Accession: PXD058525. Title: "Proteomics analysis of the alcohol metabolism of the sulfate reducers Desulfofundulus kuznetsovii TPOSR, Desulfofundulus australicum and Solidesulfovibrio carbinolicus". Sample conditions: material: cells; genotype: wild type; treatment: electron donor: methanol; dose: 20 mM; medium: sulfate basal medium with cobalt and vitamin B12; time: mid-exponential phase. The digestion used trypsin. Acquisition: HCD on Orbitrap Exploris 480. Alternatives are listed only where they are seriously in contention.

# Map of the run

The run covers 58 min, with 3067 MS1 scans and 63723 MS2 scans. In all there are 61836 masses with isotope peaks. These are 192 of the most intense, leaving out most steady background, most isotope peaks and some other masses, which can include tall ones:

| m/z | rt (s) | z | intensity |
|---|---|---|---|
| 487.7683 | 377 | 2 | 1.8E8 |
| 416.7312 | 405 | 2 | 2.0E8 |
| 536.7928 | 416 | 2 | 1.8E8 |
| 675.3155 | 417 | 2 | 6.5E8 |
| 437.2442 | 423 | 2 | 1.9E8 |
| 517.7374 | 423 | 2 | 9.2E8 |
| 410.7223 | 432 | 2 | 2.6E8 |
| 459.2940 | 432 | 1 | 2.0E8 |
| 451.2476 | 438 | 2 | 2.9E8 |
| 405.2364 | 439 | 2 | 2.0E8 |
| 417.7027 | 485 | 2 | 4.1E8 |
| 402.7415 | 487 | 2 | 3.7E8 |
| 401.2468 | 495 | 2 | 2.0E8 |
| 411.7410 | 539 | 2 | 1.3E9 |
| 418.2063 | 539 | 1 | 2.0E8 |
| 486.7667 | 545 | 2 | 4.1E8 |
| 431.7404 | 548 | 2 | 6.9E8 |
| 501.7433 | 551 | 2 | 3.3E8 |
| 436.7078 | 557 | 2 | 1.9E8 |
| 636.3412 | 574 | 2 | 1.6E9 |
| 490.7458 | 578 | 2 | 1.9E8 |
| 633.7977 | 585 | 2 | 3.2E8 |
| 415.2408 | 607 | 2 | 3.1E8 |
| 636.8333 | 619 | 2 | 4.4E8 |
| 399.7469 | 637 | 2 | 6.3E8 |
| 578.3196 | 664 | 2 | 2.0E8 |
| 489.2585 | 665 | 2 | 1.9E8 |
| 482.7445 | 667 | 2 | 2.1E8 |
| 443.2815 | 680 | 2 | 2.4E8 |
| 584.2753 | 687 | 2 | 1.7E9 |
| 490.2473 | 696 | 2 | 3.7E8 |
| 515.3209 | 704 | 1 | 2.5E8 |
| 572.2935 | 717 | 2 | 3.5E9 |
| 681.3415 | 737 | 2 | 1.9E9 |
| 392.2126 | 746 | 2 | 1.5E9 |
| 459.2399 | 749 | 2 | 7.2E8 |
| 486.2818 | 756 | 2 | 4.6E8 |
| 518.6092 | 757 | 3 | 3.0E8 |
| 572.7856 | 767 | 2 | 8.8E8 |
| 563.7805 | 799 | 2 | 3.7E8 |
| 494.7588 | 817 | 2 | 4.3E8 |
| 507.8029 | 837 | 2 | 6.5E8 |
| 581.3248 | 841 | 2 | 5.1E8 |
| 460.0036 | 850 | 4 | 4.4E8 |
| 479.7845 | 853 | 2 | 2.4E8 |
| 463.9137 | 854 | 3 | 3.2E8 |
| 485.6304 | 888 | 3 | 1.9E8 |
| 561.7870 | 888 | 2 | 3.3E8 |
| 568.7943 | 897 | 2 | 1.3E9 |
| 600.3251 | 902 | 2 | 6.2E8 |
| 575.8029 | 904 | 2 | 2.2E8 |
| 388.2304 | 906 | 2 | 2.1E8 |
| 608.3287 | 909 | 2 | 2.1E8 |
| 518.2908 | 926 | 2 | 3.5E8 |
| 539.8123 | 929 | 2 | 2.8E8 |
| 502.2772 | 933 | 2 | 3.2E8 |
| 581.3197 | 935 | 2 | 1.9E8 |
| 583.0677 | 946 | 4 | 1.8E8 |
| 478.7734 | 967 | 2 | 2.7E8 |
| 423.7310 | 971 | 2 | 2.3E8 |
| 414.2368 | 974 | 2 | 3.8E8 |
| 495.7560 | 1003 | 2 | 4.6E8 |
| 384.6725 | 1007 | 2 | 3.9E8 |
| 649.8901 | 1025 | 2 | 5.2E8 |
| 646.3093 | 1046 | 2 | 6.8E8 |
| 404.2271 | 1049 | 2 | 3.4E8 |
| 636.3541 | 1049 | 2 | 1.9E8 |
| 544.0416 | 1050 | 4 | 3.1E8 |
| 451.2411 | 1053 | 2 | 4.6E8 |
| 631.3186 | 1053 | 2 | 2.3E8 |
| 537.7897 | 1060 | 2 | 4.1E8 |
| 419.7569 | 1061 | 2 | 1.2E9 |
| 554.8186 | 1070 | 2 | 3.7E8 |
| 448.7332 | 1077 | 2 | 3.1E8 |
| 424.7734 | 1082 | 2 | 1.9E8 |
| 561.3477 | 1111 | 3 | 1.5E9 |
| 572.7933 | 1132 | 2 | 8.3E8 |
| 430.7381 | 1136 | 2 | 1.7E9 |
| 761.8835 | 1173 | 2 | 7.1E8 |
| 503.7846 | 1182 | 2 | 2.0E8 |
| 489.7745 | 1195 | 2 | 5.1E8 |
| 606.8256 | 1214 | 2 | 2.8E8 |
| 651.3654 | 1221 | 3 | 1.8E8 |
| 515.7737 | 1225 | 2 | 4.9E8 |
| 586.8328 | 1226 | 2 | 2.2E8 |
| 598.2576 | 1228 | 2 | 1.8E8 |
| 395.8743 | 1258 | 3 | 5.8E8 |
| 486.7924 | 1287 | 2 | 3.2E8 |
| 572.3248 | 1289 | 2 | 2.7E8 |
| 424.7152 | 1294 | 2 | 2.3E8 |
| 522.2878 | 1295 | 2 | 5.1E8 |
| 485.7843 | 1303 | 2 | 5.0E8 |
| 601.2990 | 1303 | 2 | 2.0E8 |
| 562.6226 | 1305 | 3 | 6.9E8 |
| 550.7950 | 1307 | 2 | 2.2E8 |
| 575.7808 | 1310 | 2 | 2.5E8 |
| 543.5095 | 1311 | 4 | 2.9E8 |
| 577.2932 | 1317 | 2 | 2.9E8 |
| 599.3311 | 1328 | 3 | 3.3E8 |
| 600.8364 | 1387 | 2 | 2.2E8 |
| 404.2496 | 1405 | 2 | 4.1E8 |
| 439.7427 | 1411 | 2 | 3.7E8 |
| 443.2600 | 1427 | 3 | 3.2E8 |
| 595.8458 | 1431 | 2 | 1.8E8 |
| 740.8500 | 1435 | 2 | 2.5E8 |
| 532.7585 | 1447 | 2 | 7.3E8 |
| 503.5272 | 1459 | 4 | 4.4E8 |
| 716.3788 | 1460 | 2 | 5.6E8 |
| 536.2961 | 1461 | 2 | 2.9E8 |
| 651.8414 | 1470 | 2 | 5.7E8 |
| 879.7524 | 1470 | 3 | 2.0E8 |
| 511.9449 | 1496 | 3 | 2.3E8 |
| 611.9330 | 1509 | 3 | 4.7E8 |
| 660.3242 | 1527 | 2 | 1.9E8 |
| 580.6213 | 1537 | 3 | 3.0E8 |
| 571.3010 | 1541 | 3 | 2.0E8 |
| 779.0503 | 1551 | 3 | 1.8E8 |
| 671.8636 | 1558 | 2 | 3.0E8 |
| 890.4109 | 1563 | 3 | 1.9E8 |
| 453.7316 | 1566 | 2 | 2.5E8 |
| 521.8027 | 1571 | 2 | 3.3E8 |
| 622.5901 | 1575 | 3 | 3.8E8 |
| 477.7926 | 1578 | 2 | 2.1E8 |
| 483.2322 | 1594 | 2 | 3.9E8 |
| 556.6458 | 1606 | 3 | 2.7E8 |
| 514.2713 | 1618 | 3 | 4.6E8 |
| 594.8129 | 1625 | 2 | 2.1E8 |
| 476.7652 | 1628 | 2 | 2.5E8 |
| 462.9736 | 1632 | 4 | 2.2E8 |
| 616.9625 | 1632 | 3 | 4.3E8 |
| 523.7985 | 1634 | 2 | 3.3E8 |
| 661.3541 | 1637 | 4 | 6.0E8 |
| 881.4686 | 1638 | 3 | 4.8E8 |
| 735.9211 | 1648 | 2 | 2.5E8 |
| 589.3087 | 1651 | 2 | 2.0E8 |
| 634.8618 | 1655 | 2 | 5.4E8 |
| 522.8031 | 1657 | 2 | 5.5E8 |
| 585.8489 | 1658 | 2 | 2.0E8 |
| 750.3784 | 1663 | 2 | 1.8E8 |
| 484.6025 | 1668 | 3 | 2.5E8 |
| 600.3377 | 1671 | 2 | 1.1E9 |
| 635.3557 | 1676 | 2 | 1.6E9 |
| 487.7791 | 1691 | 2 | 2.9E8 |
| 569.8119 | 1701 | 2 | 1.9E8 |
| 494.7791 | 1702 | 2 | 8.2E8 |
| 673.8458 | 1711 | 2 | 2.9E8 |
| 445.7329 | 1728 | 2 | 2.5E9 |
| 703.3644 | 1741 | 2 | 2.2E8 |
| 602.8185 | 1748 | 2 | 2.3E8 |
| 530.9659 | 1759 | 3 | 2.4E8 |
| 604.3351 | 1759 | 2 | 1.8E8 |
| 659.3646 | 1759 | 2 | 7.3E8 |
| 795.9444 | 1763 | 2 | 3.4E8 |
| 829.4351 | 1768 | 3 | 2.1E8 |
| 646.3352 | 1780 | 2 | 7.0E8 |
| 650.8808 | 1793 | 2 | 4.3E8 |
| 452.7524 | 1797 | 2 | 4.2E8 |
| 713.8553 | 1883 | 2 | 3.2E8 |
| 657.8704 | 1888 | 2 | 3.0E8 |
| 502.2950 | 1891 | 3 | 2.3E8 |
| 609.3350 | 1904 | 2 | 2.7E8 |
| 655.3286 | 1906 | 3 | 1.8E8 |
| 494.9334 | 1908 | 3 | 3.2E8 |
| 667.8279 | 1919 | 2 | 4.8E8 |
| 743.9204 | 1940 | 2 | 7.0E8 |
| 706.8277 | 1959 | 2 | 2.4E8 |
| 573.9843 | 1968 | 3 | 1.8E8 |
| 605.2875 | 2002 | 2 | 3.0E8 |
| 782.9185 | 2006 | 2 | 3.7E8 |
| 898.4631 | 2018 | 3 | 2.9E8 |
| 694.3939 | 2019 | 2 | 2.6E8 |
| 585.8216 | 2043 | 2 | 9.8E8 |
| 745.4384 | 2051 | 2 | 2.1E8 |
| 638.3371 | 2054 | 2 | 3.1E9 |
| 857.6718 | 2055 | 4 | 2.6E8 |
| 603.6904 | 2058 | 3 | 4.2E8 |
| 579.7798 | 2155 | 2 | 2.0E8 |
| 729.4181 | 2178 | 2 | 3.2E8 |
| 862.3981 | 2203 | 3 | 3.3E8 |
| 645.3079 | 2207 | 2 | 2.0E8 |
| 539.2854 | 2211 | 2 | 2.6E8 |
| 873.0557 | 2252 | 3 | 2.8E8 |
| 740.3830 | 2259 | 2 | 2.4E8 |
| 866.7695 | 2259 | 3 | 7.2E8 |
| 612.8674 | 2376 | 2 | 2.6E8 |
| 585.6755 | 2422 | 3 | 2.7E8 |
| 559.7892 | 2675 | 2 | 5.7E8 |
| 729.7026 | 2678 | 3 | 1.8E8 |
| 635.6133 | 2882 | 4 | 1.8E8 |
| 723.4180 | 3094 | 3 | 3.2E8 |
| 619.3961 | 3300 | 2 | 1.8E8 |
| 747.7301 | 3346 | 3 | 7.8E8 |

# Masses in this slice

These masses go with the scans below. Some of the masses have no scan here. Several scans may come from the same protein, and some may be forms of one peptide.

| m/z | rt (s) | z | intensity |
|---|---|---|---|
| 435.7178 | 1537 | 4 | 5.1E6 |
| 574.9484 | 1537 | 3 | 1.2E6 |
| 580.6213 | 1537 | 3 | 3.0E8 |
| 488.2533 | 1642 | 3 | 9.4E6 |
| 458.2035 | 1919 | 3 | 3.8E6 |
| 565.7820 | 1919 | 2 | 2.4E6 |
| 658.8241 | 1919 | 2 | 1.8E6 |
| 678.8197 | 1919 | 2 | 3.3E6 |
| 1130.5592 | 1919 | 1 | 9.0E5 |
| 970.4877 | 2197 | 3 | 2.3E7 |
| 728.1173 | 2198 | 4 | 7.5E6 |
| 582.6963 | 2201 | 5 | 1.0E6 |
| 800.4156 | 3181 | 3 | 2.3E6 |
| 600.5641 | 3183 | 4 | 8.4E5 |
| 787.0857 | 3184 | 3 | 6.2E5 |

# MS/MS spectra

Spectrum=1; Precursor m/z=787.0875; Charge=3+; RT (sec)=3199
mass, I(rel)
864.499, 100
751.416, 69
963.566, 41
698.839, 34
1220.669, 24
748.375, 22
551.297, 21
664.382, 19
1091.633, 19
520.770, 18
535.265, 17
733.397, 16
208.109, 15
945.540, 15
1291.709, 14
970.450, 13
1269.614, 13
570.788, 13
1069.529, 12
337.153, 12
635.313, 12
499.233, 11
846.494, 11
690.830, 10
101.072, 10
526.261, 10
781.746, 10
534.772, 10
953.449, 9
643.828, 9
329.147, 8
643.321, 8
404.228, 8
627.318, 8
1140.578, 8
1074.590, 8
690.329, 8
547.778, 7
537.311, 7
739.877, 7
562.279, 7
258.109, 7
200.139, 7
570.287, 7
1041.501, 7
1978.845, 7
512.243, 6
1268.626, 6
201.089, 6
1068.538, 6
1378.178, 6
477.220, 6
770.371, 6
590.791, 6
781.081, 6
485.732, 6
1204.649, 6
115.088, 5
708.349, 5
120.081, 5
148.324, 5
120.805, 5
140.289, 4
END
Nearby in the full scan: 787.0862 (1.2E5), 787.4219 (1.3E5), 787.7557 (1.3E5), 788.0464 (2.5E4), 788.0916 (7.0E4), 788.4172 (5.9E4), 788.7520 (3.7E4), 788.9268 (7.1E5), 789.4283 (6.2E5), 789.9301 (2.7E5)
Identified fragments: no ion series assigned
Suggested sequence: unidentified

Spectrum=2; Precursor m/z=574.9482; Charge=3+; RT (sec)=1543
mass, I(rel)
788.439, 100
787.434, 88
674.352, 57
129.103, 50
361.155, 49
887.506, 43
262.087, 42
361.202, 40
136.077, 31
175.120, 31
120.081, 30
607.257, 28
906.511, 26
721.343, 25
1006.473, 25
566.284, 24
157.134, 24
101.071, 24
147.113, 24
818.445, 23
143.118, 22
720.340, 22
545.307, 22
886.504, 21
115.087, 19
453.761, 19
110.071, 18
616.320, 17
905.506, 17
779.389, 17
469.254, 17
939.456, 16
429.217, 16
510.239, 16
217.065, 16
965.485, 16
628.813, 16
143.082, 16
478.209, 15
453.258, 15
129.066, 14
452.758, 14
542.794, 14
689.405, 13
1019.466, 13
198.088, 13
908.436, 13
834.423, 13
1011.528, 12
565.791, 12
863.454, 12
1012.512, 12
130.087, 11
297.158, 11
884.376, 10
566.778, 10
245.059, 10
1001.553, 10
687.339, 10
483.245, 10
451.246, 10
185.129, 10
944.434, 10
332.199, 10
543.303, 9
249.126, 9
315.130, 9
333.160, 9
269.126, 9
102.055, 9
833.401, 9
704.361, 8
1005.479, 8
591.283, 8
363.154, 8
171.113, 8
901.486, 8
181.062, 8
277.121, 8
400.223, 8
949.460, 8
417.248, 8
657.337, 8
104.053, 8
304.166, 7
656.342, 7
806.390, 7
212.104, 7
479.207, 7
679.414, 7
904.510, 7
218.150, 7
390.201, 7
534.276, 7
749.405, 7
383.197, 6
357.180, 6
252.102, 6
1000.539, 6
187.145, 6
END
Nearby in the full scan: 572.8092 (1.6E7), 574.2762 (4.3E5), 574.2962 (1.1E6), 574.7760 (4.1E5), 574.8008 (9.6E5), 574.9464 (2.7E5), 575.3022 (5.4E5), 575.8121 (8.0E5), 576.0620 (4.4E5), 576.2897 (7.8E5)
Identified fragments: 102.055 is imm. E, 110.071 is imm. H, 120.081 is imm. F, 129.103 is y1-H2O+, 130.087 is y1-NH3+, 136.077 is imm. Y, 147.113 is y1+, 218.150 is y2+, 332.199 is y3+, 390.201 is y6++, 451.246 is y4-H2O+, 469.254 is y4+, 510.239 is y8++, 566.778 is y9++, 591.283 is b5+, 616.320 is y5+, 687.339 is b6-NH3+, 704.361 is b6+, 779.389 is y6+, 908.436 is y7+, 944.434 is b8+, 1019.466 is y8+
Suggested sequence: KFEEGLQ(-17.03)EYFHNAK (0.75)
From: ATP synthase subunit alpha (atpA, A0A4P6HP40, Solidesulfovibrio carbinolicus), if the peptide is right

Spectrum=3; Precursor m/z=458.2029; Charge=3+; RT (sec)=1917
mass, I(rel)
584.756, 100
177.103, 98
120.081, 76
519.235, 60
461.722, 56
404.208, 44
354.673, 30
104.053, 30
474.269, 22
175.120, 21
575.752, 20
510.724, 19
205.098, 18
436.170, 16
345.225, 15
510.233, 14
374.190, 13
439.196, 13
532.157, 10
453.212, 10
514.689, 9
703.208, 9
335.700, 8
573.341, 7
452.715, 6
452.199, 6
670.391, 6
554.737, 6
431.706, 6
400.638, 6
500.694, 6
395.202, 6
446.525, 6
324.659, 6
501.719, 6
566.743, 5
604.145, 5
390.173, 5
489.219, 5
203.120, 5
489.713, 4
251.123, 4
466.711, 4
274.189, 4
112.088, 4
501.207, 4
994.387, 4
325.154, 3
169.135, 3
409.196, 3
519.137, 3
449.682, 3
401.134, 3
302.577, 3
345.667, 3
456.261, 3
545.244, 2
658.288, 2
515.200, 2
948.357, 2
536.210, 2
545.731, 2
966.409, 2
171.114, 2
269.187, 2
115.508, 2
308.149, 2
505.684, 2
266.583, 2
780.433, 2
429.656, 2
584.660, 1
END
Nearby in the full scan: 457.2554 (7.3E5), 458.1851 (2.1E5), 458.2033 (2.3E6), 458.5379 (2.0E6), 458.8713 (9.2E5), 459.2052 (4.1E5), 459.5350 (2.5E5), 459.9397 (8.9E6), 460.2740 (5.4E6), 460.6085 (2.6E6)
Identified fragments: 104.053 is imm. M, 112.088 is imm. R-NH3, 120.081 is imm. F, 171.114 is int. AV, 175.120 is y1+, 177.103 is a2+, 205.098 is b2+, 274.189 is y2+, 335.700 is y6++, 345.225 is y3+, 390.173 is y10+++, 439.196 is y11+++, 452.199 is precursor-H2O+++, 452.715 is y8-H2O++, 453.212 is y8-NH3++, 456.261 is y4-H2O+, 461.722 is y8++, 474.269 is y4+, 510.233 is y9-H2O++, 510.724 is y9-NH3++, 519.235 is y9++, 573.341 is y5+, 575.752 is y10-H2O++, 584.756 is y10++, 604.145 is b5+, 658.288 is y11++, 670.391 is y6+, 703.208 is b6+
Suggested sequence: GFMDDVPVEAVR plus a calcium ion in place of two protons (+37.947 Da), site not determined (0.90)
From: ATP synthase subunit alpha (atpA, A0A4P6HP40, Solidesulfovibrio carbinolicus)

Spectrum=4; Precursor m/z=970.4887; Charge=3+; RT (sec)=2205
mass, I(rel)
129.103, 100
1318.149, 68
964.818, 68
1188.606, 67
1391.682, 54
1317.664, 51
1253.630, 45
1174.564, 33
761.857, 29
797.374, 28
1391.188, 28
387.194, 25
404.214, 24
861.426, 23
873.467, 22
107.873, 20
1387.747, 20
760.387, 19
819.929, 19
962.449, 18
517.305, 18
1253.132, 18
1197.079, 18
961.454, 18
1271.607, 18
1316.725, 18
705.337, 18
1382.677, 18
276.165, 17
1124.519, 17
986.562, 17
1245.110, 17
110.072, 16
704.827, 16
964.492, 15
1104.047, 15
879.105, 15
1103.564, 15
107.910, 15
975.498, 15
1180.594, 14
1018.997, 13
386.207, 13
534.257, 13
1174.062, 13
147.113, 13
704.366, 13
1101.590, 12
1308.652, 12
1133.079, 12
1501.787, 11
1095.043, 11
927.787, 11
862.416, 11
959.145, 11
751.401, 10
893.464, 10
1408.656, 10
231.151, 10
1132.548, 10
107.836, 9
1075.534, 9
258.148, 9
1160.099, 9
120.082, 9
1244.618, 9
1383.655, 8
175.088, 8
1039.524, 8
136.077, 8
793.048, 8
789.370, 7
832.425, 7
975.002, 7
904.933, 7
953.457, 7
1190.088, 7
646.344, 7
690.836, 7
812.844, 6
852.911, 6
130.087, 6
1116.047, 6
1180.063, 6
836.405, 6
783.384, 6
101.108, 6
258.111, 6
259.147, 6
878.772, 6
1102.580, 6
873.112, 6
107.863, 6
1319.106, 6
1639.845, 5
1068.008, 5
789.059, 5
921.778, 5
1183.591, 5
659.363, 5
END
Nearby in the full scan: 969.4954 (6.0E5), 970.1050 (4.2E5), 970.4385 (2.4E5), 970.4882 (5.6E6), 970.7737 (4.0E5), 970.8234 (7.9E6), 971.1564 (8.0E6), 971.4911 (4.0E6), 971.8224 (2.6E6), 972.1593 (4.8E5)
Identified fragments: 101.108 is a1+, 110.072 is imm. H, 120.082 is imm. F, 129.103 is y1-H2O+, 130.087 is y1-NH3+, 136.077 is imm. Y, 147.113 is y1+, 258.111 is int. QE, 258.148 is y2-H2O+, 259.147 is b2-NH3+, 386.207 is y3-H2O+, 387.194 is y3-NH3+, 404.214 is y3+, 517.305 is y4+, 534.257 is b4+, 646.344 is y5+, 704.366 is b6+, 704.827 is b11++, 751.401 is y13++, 760.387 is y6+, 761.857 is b12++, 797.374 is b13++, 819.929 is y14++, 832.425 is b7+, 852.911 is b14-NH3++, 861.426 is b14++, 873.467 is y7+, 878.772 is y22+++, 879.105 is y22+++ iso1, 893.464 is y15++, 904.933 is b15++, 927.787 is y23+++, 953.457 is b16-H2O++, 961.454 is b8+, 962.449 is b16++, 964.492 is precursor-H2O+++, 964.818 is precursor-NH3+++, 975.002 is y16++, 975.498 is y16++ iso1, 986.562 is y8+, 1018.997 is b17++, 1039.524 is y17++, 1075.534 is b18++, 1095.043 is y18-NH3++, 1101.590 is y9+, 1103.564 is y18++, 1124.519 is b9+, 1132.548 is b19++, 1160.099 is y19++, 1180.063 is y20-NH3++, 1188.606 is y10+, 1197.079 is b20++, 1244.618 is b21-H2O++, 1245.110 is b21-NH3++, 1253.132 is y21++, 1253.630 is b21++, 1271.607 is b10+, 1308.652 is b22-H2O++, 1316.725 is y11+, 1317.664 is b22++, 1382.677 is y23-NH3++, 1387.747 is y12+, 1391.188 is y23++, 1391.682 is y23++ iso1, 1408.656 is b11+, 1501.787 is y13+
Suggested sequence: KFEEGLQEYFHNAKSDILNEIQEK (0.99)
From: ATP synthase subunit alpha (atpA, A0A4P6HP40, Solidesulfovibrio carbinolicus)

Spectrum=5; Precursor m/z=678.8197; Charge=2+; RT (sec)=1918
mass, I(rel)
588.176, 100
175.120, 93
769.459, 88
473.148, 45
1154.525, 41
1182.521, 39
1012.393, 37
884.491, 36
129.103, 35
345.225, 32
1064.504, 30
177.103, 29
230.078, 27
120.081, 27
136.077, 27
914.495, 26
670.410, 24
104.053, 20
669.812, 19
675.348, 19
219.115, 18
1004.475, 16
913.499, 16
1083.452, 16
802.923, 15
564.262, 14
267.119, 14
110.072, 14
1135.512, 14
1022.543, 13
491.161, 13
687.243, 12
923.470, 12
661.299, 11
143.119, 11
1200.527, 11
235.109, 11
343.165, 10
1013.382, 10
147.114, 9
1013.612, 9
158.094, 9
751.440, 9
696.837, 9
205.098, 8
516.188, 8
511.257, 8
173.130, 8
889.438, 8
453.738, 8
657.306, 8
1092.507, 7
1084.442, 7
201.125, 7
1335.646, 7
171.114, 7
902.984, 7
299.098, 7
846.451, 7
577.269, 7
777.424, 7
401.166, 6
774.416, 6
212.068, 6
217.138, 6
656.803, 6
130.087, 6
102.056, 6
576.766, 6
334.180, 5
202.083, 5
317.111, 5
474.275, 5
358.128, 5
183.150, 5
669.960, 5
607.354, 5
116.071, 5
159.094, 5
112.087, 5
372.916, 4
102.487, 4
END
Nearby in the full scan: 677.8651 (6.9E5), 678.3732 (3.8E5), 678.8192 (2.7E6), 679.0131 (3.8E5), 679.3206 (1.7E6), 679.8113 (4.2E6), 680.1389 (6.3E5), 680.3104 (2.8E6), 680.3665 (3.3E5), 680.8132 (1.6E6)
Against scan 3, this peptide measures about 15.96 Da lighter. Shared peaks include scan 3's b2+, y1+, y3+ and y4+. Moved by the same mass, divided by the ion's charge: that scan's b5+ to 588.176, b6+ to 687.243, y9++ to 511.257, y10++ to 576.766.
Identified fragments: 102.056 is imm. E, 104.053 is imm. M, 112.087 is imm. R-NH3, 120.081 is imm. F, 143.119 is int. AV-CO, 158.094 is y1-NH3+, 171.114 is int. AV, 175.120 is y1+, 177.103 is a2+, 205.098 is b2+, 345.225 is y3+, 473.148 is b4+, 474.275 is y4+, 511.257 is y9++, 576.766 is y10++, 577.269 is y10++ iso1, 588.176 is b5+, 669.812 is precursor-H2O++, 687.243 is b6+, 751.440 is y7-H2O+, 769.459 is y7+, 884.491 is y8+, 1004.475 is y9-NH3+, 1012.393 is b9+, 1083.452 is b10+, 1135.512 is y10-NH3+, 1154.525 is a11+, 1182.521 is b11+
Suggested sequence: GFMDDVPVEAVR + a sodium ion in place of a proton (+21.982 Da) (site open) (0.90)
From: ATP synthase subunit alpha (atpA, A0A4P6HP40, Solidesulfovibrio carbinolicus)

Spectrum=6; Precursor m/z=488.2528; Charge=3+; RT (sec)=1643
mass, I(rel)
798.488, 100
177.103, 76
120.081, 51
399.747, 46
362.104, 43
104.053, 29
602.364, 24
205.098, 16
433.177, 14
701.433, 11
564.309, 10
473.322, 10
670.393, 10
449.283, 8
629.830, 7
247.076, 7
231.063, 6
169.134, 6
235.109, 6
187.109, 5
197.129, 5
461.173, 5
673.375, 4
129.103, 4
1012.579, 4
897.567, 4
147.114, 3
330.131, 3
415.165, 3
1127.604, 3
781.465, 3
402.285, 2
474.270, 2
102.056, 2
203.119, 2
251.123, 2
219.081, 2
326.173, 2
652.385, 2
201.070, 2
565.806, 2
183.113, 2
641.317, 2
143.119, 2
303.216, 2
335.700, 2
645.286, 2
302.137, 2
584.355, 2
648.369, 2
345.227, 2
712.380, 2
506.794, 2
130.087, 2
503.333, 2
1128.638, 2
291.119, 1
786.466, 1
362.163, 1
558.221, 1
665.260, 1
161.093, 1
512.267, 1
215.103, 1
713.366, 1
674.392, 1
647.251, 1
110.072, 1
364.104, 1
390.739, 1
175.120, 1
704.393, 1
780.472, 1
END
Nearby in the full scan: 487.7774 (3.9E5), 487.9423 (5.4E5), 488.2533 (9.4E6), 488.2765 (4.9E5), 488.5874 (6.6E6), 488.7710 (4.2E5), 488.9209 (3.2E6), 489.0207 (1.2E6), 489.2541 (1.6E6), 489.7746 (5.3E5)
Relative to scan 3, the neutral mass is about 90.15 Da heavier. The peaks in common include that scan's b2+. Shifted by that mass, divided by the ion's charge: scan 3's y8++ to 506.794 (y9++ here), y9++ to 564.309 (y10++ here), y10++ to 629.830 (y11++ here).
Identified fragments: 102.056 is imm. E, 104.053 is imm. M, 120.081 is imm. F, 129.103 is y1-H2O+, 130.087 is y1-NH3+, 147.114 is y1+, 169.134 is int. VP-CO, 177.103 is a2+, 187.109 is int. DV-CO, 197.129 is int. VP, 205.098 is b2+, 215.103 is int. DV, 219.081 is int. MD-CO, 231.063 is int. DD, 247.076 is int. MD, 303.216 is y2+, 326.173 is int. PVE, 330.131 is int. DDV, 362.104 is int. MDD, 390.739 is y7-H2O++, 399.747 is y7++, 402.285 is y3+, 449.283 is y8++, 461.173 is int. MDDV, 473.322 is y4+, 506.794 is y9++, 564.309 is y10++, 584.355 is y5-H2O+, 602.364 is y5+, 629.830 is y11++, 647.251 is b6-H2O+, 652.385 is int. PVEAVR, 665.260 is b6+, 701.433 is y6+, 780.472 is y7-H2O+, 781.465 is y7-NH3+, 798.488 is y7+, 1012.579 is y9+, 1127.604 is y10+
Suggested sequence: GFMDDVPVEAVRK (0.99)
From: ATP synthase subunit alpha (atpA, A0A4P6HP40, Solidesulfovibrio carbinolicus)

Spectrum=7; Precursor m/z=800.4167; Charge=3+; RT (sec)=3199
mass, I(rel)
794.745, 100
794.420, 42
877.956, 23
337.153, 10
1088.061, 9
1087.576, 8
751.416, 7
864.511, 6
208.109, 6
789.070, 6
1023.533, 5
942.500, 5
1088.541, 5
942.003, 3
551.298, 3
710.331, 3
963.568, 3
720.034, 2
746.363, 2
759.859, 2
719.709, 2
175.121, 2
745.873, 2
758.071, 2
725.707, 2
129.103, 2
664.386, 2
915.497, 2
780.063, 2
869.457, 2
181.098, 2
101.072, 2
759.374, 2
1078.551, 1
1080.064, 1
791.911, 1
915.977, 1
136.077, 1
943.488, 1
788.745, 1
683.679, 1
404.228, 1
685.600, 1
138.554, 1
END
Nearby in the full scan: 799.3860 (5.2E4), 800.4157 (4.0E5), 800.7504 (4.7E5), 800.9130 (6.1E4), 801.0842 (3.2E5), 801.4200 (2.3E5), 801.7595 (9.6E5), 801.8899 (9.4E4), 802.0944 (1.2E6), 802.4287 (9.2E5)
Identified fragments: 101.072 is a1+, 136.077 is imm. Y, 175.121 is y1+, 208.109 is b2-H2O+, 337.153 is b3-NH3+, 404.228 is y4+, 551.298 is y5+, 664.386 is y6+, 710.331 is b12-NH3++, 751.416 is y7+, 759.374 is b13-H2O++, 759.859 is b13-NH3++, 794.420 is precursor-H2O+++, 794.745 is precursor-NH3+++, 864.511 is y8+, 877.956 is y16++, 915.977 is b16-H2O++, 942.003 is y17++, 942.500 is y17++ iso1, 963.568 is y9+, 1023.533 is y18++, 1078.551 is y19-H2O++, 1087.576 is y19++
Suggested sequence: QPQYKPMNVAEQVISLFAGTR and a sodium ion in place of a proton (+21.982 Da), position not fixed by the fragments (0.90)
From: ATP synthase subunit alpha (atpA, A0A4P6HP40, Solidesulfovibrio carbinolicus)

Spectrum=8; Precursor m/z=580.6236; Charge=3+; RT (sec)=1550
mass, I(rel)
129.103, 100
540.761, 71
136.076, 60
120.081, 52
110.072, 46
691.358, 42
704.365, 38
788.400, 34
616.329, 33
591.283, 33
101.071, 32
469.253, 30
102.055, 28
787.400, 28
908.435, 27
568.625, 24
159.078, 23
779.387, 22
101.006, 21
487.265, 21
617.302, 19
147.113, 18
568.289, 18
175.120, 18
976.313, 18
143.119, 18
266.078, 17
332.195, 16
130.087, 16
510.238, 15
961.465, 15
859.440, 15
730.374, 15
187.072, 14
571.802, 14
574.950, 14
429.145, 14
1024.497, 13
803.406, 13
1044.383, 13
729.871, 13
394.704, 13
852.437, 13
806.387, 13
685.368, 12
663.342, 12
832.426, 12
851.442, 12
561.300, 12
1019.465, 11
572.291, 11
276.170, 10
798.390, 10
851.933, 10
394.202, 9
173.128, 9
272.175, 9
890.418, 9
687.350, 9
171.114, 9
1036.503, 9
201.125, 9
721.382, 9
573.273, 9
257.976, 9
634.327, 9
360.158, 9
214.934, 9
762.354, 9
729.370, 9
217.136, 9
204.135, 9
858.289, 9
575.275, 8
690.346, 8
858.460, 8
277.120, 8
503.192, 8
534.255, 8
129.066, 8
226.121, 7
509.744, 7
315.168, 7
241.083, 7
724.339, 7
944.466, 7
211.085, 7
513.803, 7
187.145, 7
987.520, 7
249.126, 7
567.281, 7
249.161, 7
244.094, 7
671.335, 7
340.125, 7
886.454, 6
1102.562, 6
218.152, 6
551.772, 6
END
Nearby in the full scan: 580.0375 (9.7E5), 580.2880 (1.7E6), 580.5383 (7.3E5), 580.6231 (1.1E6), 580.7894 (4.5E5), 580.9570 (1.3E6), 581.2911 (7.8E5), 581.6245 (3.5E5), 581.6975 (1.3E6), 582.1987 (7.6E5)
Compared with scan 4, the neutral mass is about 1169.60 Da lighter. The peaks in common include scan 4's b4+, b6+, b7+, b8+ and y1+. Shifted by that mass, divided by the ion's charge: scan 4's y12+ to 218.152 (y2+ here), y13+ to 332.195 (y3+ here), y23++ to 806.387 (y13++ here).
Identified fragments: 101.071 is imm. Q, 102.055 is imm. E, 110.072 is imm. H, 120.081 is imm. F, 129.103 is y1-H2O+, 130.087 is y1-NH3+, 136.076 is imm. Y, 147.113 is y1+, 201.125 is y2-NH3+, 218.152 is y2+, 276.170 is b2+, 315.168 is y3-NH3+, 332.195 is y3+, 469.253 is y4+, 509.744 is y8-H2O++, 510.238 is y8-NH3++, 534.255 is b4+, 573.273 is b5-H2O+, 574.950 is precursor-NH3+++, 591.283 is b5+, 616.329 is y5+, 687.350 is b6-NH3+, 704.365 is b6+, 724.339 is y12-NH3++, 762.354 is y6-NH3+, 779.387 is y6+, 806.387 is y13++, 832.426 is b7+, 890.418 is y7-H2O+, 908.435 is y7+, 961.465 is b8+, 1019.465 is y8-NH3+, 1036.503 is y8+
Suggested sequence: KFEEGLQEYFHNAK (0.99)
From: ATP synthase subunit alpha (atpA, A0A4P6HP40, Solidesulfovibrio carbinolicus)

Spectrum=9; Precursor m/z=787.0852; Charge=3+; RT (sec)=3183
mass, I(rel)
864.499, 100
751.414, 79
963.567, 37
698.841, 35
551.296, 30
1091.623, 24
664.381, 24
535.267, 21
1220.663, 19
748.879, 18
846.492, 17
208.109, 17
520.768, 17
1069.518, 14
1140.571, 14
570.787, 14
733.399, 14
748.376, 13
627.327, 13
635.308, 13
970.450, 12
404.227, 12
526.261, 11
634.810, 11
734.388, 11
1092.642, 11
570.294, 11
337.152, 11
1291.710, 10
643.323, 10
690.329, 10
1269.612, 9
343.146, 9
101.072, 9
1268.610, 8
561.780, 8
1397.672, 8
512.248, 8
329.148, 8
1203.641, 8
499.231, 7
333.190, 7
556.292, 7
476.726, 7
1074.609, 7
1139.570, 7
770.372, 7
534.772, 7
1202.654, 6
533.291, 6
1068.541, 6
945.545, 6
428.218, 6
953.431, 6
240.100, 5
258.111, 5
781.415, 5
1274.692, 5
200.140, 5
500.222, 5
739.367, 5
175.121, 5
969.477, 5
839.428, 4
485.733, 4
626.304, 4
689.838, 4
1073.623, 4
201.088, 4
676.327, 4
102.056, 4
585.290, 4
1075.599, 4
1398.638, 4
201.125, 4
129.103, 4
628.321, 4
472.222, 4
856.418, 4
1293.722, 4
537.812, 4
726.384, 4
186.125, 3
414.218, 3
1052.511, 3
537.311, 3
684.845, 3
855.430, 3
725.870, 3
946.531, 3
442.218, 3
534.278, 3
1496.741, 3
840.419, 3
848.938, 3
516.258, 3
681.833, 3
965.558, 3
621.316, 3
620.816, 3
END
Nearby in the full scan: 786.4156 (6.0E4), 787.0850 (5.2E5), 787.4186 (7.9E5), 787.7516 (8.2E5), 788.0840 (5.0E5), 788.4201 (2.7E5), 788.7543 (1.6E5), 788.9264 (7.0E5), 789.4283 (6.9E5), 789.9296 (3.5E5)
Identified fragments: no ion series assigned
Suggested sequence: not identified

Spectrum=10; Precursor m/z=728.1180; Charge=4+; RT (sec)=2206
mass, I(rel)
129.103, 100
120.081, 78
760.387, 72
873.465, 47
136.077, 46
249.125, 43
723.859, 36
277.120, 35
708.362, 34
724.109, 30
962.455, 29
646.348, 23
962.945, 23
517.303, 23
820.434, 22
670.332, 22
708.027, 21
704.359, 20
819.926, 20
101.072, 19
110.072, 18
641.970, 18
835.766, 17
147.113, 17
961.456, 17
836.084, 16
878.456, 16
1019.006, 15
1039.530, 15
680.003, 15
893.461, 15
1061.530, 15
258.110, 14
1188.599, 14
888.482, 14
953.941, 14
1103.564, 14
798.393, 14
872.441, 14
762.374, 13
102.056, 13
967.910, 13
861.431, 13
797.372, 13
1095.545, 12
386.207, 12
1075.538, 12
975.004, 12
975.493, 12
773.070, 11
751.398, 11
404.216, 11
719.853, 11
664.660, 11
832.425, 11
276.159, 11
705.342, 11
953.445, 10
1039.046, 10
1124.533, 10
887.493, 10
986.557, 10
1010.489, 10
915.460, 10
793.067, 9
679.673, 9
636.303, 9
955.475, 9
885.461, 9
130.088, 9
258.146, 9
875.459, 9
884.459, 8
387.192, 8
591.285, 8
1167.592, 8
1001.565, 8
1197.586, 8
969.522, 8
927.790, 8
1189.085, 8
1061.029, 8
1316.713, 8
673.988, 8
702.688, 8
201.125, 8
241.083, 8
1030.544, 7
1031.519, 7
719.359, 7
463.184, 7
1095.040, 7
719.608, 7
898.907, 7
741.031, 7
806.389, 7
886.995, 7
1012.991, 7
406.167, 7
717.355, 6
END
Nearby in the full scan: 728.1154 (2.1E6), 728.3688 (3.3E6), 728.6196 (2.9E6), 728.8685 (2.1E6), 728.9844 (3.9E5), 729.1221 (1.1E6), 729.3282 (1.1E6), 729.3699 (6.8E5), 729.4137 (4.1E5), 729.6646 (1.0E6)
The same neutral mass as scan 4, at another charge and at about the same time. Shared peaks include scan 4's y11+, y13++, y14++, y15++, y16++, y17++, y18++ and y23+++.
Identified fragments: 101.072 is imm. Q, 102.056 is imm. E, 110.072 is imm. H, 120.081 is imm. F, 129.103 is y1-H2O+, 130.088 is y1-NH3+, 136.077 is imm. Y, 147.113 is y1+, 249.125 is int. FE-CO, 258.110 is int. QE, 258.146 is y2-H2O+, 276.159 is y2+, 277.120 is int. FE, 386.207 is y3-H2O+, 387.192 is y3-NH3+, 404.216 is y3+, 406.167 is int. FEE, 463.184 is int. FEEG, 517.303 is y4+, 591.285 is b5+, 636.303 is b10++, 641.970 is b16+++, 646.348 is y5+, 679.673 is b17+++, 680.003 is b17+++ iso1, 704.359 is b6+, 717.355 is b18+++, 723.859 is precursor-NH3++++, 724.109 is precursor-NH3++++ iso1, 751.398 is y13++, 760.387 is y6+, 797.372 is b13++, 798.393 is b20+++, 819.926 is y14++, 820.434 is y14++ iso1, 832.425 is b7+, 835.766 is y21+++, 836.084 is b21+++, 861.431 is b14++, 873.465 is y7+, 884.459 is y15-H2O++, 893.461 is y15++, 927.790 is y23+++, 953.445 is b16-H2O++, 953.941 is b16-NH3++, 961.456 is b8+, 962.455 is b16++, 969.522 is y8-NH3+, 975.004 is y16++, 986.557 is y8+, 1010.489 is b17-NH3++, 1019.006 is b17++, 1039.530 is y17++, 1075.538 is b18++, 1095.040 is y18-NH3++, 1095.545 is y18-NH3++ iso1, 1103.564 is y18++, 1124.533 is b9+, 1188.599 is y10+, 1316.713 is y11+
Suggested sequence: KFEEGLQEYFHNAKSDILNEIQEK (0.99)
From: ATP synthase subunit alpha (atpA, A0A4P6HP40, Solidesulfovibrio carbinolicus)

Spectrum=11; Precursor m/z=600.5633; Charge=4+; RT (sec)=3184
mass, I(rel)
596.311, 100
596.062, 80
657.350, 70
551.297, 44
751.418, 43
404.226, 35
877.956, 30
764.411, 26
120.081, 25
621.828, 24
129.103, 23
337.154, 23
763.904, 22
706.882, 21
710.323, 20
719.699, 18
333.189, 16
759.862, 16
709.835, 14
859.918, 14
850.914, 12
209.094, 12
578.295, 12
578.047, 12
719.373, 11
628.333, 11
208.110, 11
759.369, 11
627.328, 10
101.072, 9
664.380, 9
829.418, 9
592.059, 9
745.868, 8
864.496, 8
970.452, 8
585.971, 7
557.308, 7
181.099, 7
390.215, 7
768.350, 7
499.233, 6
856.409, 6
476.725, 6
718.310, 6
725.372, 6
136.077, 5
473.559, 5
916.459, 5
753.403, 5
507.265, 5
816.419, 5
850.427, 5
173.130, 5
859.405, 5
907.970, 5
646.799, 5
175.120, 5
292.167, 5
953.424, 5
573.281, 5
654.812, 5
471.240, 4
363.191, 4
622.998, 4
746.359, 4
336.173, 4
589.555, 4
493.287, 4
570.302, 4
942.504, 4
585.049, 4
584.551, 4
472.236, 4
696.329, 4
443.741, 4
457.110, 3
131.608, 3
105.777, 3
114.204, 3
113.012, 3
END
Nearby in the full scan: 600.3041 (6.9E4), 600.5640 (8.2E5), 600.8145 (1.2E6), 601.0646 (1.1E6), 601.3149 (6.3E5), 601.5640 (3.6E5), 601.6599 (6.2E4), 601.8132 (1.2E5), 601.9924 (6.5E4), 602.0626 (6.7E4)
Same neutral mass as scan 7, in a different charge state and at about the same time. Recurring here: scan 7's y1+, y4+, y5+, y6+, y7+, y8+ and y16++.
Identified fragments: 101.072 is a1+, 120.081 is imm. F, 136.077 is imm. Y, 175.120 is y1+, 208.110 is b2-H2O+, 209.094 is b2-NH3+, 292.167 is int. YK, 333.189 is y3+, 336.173 is b3-H2O+, 337.154 is b3-NH3+, 363.191 is b6-NH3++, 404.226 is y4+, 471.240 is int. KPMN, 499.233 is b4-H2O+, 551.297 is y5+, 596.062 is precursor-H2O++++, 596.311 is precursor-NH3++++, 621.828 is y11++, 627.328 is b5-H2O+, 628.333 is y17+++, 654.812 is b11++, 657.350 is y12++, 664.380 is y6+, 706.882 is y13++, 709.835 is b12-H2O++, 710.323 is b12-NH3++, 725.372 is y19+++, 751.418 is y7+, 759.369 is b13-H2O++, 759.862 is b13-NH3++, 763.904 is y14++, 764.411 is y14++ iso1, 829.418 is y15++, 856.409 is b7-NH3+, 859.918 is b15-NH3++, 864.496 is y8+, 877.956 is y16++, 916.459 is b16-NH3++, 970.452 is b8-NH3+
Suggested sequence: QPQYKPMNVAEQVISLFAGTR with a sodium ion in place of a proton (+21.982 Da) (unlocalised) (0.90)
From: ATP synthase subunit alpha (atpA, A0A4P6HP40, Solidesulfovibrio carbinolicus)

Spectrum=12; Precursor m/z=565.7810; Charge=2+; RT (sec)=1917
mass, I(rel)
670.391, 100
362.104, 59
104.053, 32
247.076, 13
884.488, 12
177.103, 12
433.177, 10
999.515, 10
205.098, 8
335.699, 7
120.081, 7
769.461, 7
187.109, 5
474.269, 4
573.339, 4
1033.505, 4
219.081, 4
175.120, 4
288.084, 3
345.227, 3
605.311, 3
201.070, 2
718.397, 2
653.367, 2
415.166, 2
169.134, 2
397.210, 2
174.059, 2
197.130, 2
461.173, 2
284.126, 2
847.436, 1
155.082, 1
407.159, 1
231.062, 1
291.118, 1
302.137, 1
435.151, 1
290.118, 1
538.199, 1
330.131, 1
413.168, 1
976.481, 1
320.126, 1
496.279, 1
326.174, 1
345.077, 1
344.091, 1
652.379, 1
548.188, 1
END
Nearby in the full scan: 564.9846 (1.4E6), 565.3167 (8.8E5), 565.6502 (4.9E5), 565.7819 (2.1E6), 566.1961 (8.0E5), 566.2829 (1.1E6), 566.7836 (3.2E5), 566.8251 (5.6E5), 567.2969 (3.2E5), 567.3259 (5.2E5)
Relative to scan 5, this peptide measures about 226.08 Da lighter. The two peak together, so the shorter may have broken off the longer in the ion source. The peaks in common include that scan's y1+, y3+, y4+, y7+ and y8+. Shifted by that mass: that scan's b4+ to 247.076 (b2+ here), b5+ to 362.104 (b3+ here), b6+ to 461.173 (b4+ here).
Identified fragments: 104.053 is imm. M, 169.134 is int. VP-CO, 175.120 is y1+, 197.130 is int. VP, 219.081 is a2+, 231.062 is int. DD, 247.076 is b2+, 326.174 is int. PVE, 330.131 is int. DDV, 335.699 is y6++, 344.091 is b3-H2O+, 345.227 is y3+, 362.104 is b3+, 397.210 is int. PVEA, 433.177 is a4+, 461.173 is b4+, 474.269 is y4+, 496.279 is int. PVEAV, 573.339 is y5+, 652.379 is y6-H2O+, 653.367 is y6-NH3+, 670.391 is y6+, 769.461 is y7+, 884.488 is y8+, 999.515 is y9+
Suggested sequence: MDDVPVEAVR (0.99)
From: ATP synthase subunit alpha (atpA, A0A4P6HP40, Solidesulfovibrio carbinolicus)

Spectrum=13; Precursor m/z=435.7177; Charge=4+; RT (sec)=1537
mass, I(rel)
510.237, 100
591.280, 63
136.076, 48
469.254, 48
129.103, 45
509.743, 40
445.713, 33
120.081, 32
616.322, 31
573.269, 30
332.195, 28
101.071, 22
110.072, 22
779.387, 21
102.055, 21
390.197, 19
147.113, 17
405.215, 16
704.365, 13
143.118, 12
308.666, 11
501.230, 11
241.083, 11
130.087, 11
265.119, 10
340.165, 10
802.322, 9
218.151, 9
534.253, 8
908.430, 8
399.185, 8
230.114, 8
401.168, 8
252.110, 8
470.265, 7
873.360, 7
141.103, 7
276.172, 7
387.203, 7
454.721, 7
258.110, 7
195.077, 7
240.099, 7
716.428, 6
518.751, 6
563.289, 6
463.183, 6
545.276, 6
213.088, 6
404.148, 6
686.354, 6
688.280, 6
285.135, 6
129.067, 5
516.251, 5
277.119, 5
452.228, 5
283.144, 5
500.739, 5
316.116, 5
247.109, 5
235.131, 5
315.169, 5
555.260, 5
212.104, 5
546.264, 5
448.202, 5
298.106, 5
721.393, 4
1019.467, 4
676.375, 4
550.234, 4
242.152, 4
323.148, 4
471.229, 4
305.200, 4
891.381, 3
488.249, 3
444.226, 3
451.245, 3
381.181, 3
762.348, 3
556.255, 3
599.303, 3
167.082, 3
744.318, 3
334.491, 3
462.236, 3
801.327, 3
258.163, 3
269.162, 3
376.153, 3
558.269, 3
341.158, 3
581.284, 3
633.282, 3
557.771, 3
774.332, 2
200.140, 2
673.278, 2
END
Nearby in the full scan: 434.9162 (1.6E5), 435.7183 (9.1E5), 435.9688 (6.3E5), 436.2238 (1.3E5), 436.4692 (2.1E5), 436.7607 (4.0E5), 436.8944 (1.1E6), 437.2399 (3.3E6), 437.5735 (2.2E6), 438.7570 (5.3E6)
The same neutral mass as scan 8, at another charge and at about the same time. Recurring here: scan 8's b6+, y1+, y2+, y3+, y4+, y5+, y6+ and y7+.
Identified fragments: 101.071 is imm. Q, 102.055 is imm. E, 110.072 is imm. H, 120.081 is imm. F, 129.103 is y1-H2O+, 130.087 is y1-NH3+, 136.076 is imm. Y, 147.113 is y1+, 200.140 is y2-H2O+, 218.151 is y2+, 230.114 is int. QE-CO, 235.131 is y4++, 240.099 is int. QE-H2O, 242.152 is int. LQ, 252.110 is int. HN, 258.110 is int. QE, 258.163 is b2-H2O+, 276.172 is b2+, 277.119 is int. FE, 285.135 is int. FH, 298.106 is int. EEG-H2O, 308.666 is y5++, 315.169 is y3-NH3+, 316.116 is int. EEG, 323.148 is int. HNA, 332.195 is y3+, 387.203 is b3-H2O+, 390.197 is y6++, 405.215 is b3+, 445.713 is y7-H2O++, 448.202 is int. YFH, 451.245 is y4-H2O+, 452.228 is y4-NH3+, 454.721 is y7++, 463.183 is int. FEEG, 469.254 is y4+, 509.743 is y8-H2O++, 510.237 is y8-NH3++, 516.251 is b4-H2O+, 518.751 is y8++, 534.253 is b4+, 563.289 is a5+, 573.269 is b5-H2O+, 591.280 is b5+, 616.322 is y5+, 686.354 is b6-H2O+, 704.365 is b6+, 779.387 is y6+, 908.430 is y7+, 1019.467 is y8-NH3+
Suggested sequence: KFEEGLQEYFHNAK (0.99)
From: ATP synthase subunit alpha (atpA, A0A4P6HP40, Solidesulfovibrio carbinolicus)

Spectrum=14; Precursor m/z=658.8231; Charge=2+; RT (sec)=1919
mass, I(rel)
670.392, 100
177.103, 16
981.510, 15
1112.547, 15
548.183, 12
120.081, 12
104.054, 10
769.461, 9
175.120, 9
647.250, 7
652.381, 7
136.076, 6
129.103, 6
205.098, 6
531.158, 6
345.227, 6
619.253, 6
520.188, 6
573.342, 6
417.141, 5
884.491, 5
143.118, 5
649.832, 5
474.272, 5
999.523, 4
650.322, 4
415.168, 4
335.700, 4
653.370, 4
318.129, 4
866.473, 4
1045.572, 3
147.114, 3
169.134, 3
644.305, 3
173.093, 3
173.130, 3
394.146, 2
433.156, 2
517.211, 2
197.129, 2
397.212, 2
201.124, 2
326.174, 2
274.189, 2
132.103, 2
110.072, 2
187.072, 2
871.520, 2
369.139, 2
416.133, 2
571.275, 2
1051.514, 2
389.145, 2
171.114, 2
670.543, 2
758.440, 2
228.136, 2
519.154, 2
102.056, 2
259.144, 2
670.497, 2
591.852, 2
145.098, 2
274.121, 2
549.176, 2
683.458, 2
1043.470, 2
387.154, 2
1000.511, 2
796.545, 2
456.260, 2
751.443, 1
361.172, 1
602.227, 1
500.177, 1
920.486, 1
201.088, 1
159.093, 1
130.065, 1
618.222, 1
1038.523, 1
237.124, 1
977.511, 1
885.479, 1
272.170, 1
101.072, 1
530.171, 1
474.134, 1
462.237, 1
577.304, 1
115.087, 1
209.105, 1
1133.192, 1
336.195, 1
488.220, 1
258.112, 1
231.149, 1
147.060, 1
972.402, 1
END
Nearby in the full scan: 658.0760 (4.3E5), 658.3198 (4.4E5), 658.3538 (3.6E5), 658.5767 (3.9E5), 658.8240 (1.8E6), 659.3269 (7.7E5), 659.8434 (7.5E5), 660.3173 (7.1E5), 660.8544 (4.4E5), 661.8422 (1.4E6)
Relative to scan 5, this peptide measures about 39.99 Da lighter. Shared peaks include scan 5's b2+, y1+, y3+, y4+, y7+ and y8+. Moved by the same mass: scan 5's b4+ to 433.156, b5+ to 548.183, b6+ to 647.250, b10+ to 1043.470.
Identified fragments: 102.056 is imm. E, 104.054 is imm. M, 120.081 is imm. F, 143.118 is int. AV-CO, 169.134 is int. VP-CO, 171.114 is int. AV, 173.093 is int. EA-CO, 175.120 is y1+, 177.103 is a2+, 197.129 is int. VP, 201.088 is int. EA, 205.098 is b2+, 274.189 is y2+, 318.129 is b3-H2O+, 326.174 is int. PVE, 335.700 is y6++, 345.227 is y3+, 397.212 is int. PVEA, 433.156 is b4+, 456.260 is y4-H2O+, 474.272 is y4+, 520.188 is a5+, 530.171 is b5-H2O+, 548.183 is b5+, 573.342 is y5+, 647.250 is b6+, 652.381 is y6-H2O+, 653.370 is y6-NH3+, 670.392 is y6+, 751.443 is y7-H2O+, 769.461 is y7+, 866.473 is y8-H2O+, 884.491 is y8+, 981.510 is y9+, 1043.470 is b10+, 1112.547 is y10+
Suggested sequence: GFMD(-18.01)DVPVEAVR (0.85)
From: ATP synthase subunit alpha (atpA, A0A4P6HP40, Solidesulfovibrio carbinolicus)

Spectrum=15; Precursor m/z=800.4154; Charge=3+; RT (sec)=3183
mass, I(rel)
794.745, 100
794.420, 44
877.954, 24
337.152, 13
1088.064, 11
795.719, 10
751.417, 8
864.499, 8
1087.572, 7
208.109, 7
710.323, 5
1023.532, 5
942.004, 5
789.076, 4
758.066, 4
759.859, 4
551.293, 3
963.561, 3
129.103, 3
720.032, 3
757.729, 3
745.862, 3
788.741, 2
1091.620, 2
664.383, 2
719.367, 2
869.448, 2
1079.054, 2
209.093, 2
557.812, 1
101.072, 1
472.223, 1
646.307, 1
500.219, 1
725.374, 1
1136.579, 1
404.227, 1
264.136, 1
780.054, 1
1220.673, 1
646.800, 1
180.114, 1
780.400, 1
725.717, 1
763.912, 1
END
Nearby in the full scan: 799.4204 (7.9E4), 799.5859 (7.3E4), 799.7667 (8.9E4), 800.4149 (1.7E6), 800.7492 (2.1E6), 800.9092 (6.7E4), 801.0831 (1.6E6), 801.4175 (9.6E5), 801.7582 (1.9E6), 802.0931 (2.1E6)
The same neutral mass as scan 11, at another charge and at about the same time. Recurring here: scan 11's y4+, y5+, y6+, y7+, y8+, y14++ and y16++.
Identified fragments: 101.072 is a1+, 208.109 is b2-H2O+, 209.093 is b2-NH3+, 337.152 is b3-NH3+, 404.227 is y4+, 500.219 is b4-NH3+, 551.293 is y5+, 646.307 is b11-NH3++, 664.383 is y6+, 710.323 is b12-NH3++, 725.374 is b6-NH3+, 751.417 is y7+, 757.729 is y20+++, 758.066 is y20+++ iso1, 759.859 is b13-NH3++, 763.912 is y14++, 794.420 is precursor-H2O+++, 794.745 is precursor-NH3+++, 864.499 is y8+, 869.448 is y16-NH3++, 877.954 is y16++, 942.004 is y17++, 963.561 is y9+, 1023.532 is y18++, 1079.054 is y19-NH3++, 1087.572 is y19++, 1091.620 is y10+
Suggested sequence: QPQYKPMNVAEQVISLFAGTR with a sodium ion in place of a proton (+21.982 Da) (unlocalised) (0.90)
From: ATP synthase subunit alpha (atpA, A0A4P6HP40, Solidesulfovibrio carbinolicus)

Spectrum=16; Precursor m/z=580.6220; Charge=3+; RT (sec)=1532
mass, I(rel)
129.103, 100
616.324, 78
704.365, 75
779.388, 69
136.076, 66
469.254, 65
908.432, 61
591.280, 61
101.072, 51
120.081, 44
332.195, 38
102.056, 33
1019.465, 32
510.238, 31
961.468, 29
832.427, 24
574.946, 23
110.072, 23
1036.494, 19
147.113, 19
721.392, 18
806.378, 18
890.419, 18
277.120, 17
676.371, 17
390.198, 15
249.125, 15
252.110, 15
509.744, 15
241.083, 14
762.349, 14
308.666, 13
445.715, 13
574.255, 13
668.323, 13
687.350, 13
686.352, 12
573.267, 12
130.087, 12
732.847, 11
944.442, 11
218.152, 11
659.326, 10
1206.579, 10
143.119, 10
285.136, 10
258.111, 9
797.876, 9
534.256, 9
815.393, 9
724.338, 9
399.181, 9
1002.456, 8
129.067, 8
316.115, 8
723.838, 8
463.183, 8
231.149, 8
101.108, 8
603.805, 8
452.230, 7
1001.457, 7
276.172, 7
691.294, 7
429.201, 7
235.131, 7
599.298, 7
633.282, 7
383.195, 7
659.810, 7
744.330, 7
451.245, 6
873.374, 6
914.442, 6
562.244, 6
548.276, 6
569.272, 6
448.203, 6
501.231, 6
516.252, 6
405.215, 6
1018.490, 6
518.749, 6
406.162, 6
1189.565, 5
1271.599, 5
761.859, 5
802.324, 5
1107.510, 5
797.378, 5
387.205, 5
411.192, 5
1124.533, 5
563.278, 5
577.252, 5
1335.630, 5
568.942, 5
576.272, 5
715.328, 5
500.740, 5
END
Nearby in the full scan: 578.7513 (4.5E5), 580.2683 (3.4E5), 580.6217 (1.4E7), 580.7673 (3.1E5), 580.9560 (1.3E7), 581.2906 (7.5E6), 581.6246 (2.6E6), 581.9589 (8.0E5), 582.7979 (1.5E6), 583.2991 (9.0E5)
Same neutral mass as scan 13, in a different charge state and at about the same time. The peaks in common include that scan's y4+, y4++, y5+, y5++, y6+, y6++, y7+ and y8++.
Identified fragments: 101.072 is imm. Q, 101.108 is a1+, 102.056 is imm. E, 110.072 is imm. H, 120.081 is imm. F, 129.103 is y1-H2O+, 130.087 is y1-NH3+, 136.076 is imm. Y, 147.113 is y1+, 218.152 is y2+, 235.131 is y4++, 249.125 is int. FE-CO, 252.110 is int. HN, 258.111 is int. QE, 276.172 is b2+, 277.120 is int. FE, 285.136 is int. FH, 308.666 is y5++, 316.115 is int. EEG, 332.195 is y3+, 387.205 is b3-H2O+, 390.198 is y6++, 399.181 is int. FHN, 405.215 is b3+, 406.162 is int. FEE, 429.201 is int. EEGL, 445.715 is y7-H2O++, 448.203 is int. YFH, 451.245 is y4-H2O+, 452.230 is y4-NH3+, 463.183 is int. FEEG, 469.254 is y4+, 509.744 is y8-H2O++, 510.238 is y8-NH3++, 516.252 is b4-H2O+, 518.749 is y8++, 534.256 is b4+, 562.244 is int. YFHN, 573.267 is b5-H2O+, 574.255 is b5-NH3+, 574.946 is precursor-NH3+++, 591.280 is b5+, 599.298 is y5-NH3+, 603.805 is y10++, 616.324 is y5+, 659.326 is y11-H2O++, 659.810 is y11-NH3++, 668.323 is y11++, 676.371 is a6+, 686.352 is b6-H2O+, 704.365 is b6+, 723.838 is y12-H2O++, 724.338 is y12-NH3++, 732.847 is y12++, 761.859 is b12++, 779.388 is y6+, 797.378 is b13++, 797.876 is b13++ iso1, 806.378 is y13++, 815.393 is b7-NH3+, 832.427 is b7+, 890.419 is y7-H2O+, 908.432 is y7+, 944.442 is b8-NH3+, 961.468 is b8+, 1018.490 is y8-H2O+, 1019.465 is y8-NH3+, 1036.494 is y8+, 1107.510 is b9-NH3+, 1124.533 is b9+, 1189.565 is y10-NH3+, 1271.599 is b10+, 1335.630 is y11+
Suggested sequence: KFEEGLQEYFHNAK (0.99)
From: ATP synthase subunit alpha (atpA, A0A4P6HP40, Solidesulfovibrio carbinolicus)

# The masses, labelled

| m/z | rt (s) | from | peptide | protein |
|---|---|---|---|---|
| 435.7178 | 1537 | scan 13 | KFEEGLQEYFHNAK | atpA |
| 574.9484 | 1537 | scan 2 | KFEEGLQ(-17.03)EYFHNAK (uncertain) | atpA, if the peptide is right |
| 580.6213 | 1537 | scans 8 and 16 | KFEEGLQEYFHNAK | atpA |
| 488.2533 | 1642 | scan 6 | GFMDDVPVEAVRK | atpA |
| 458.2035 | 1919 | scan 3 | GFMDDVPVEAVR with a calcium ion in place of two protons (+37.947 Da) (unlocalised) | atpA |
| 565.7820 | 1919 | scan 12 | MDDVPVEAVR | atpA |
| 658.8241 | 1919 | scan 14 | GFMD(-18.01)DVPVEAVR | atpA |
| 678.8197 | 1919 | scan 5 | GFMDDVPVEAVR and a sodium ion in place of a proton (+21.982 Da), position not fixed by the fragments | atpA |
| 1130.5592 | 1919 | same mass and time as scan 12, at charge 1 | MDDVPVEAVR | atpA |
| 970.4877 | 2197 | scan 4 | KFEEGLQEYFHNAKSDILNEIQEK | atpA |
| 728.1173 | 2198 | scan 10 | KFEEGLQEYFHNAKSDILNEIQEK | atpA |
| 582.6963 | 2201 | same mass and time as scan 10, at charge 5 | KFEEGLQEYFHNAKSDILNEIQEK | atpA |
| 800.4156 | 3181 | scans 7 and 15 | QPQYKPMNVAEQVISLFAGTR, carrying a sodium ion in place of a proton (+21.982 Da) at an undetermined site | atpA |
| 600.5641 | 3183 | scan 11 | QPQYKPMNVAEQVISLFAGTR + a sodium ion in place of a proton (+21.982 Da) (site open) | atpA |
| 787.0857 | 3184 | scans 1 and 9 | unassigned | - |

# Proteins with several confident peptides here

- Scans 3, 4, 5, 6, 7, 8, 10, 11, 12, 13, 14, 15 and 16: 6 peptides of ATP synthase subunit alpha (atpA, A0A4P6HP40, Solidesulfovibrio carbinolicus). These scans cover residues 422-478 of its 502 residues. Scan 2 may belong here too.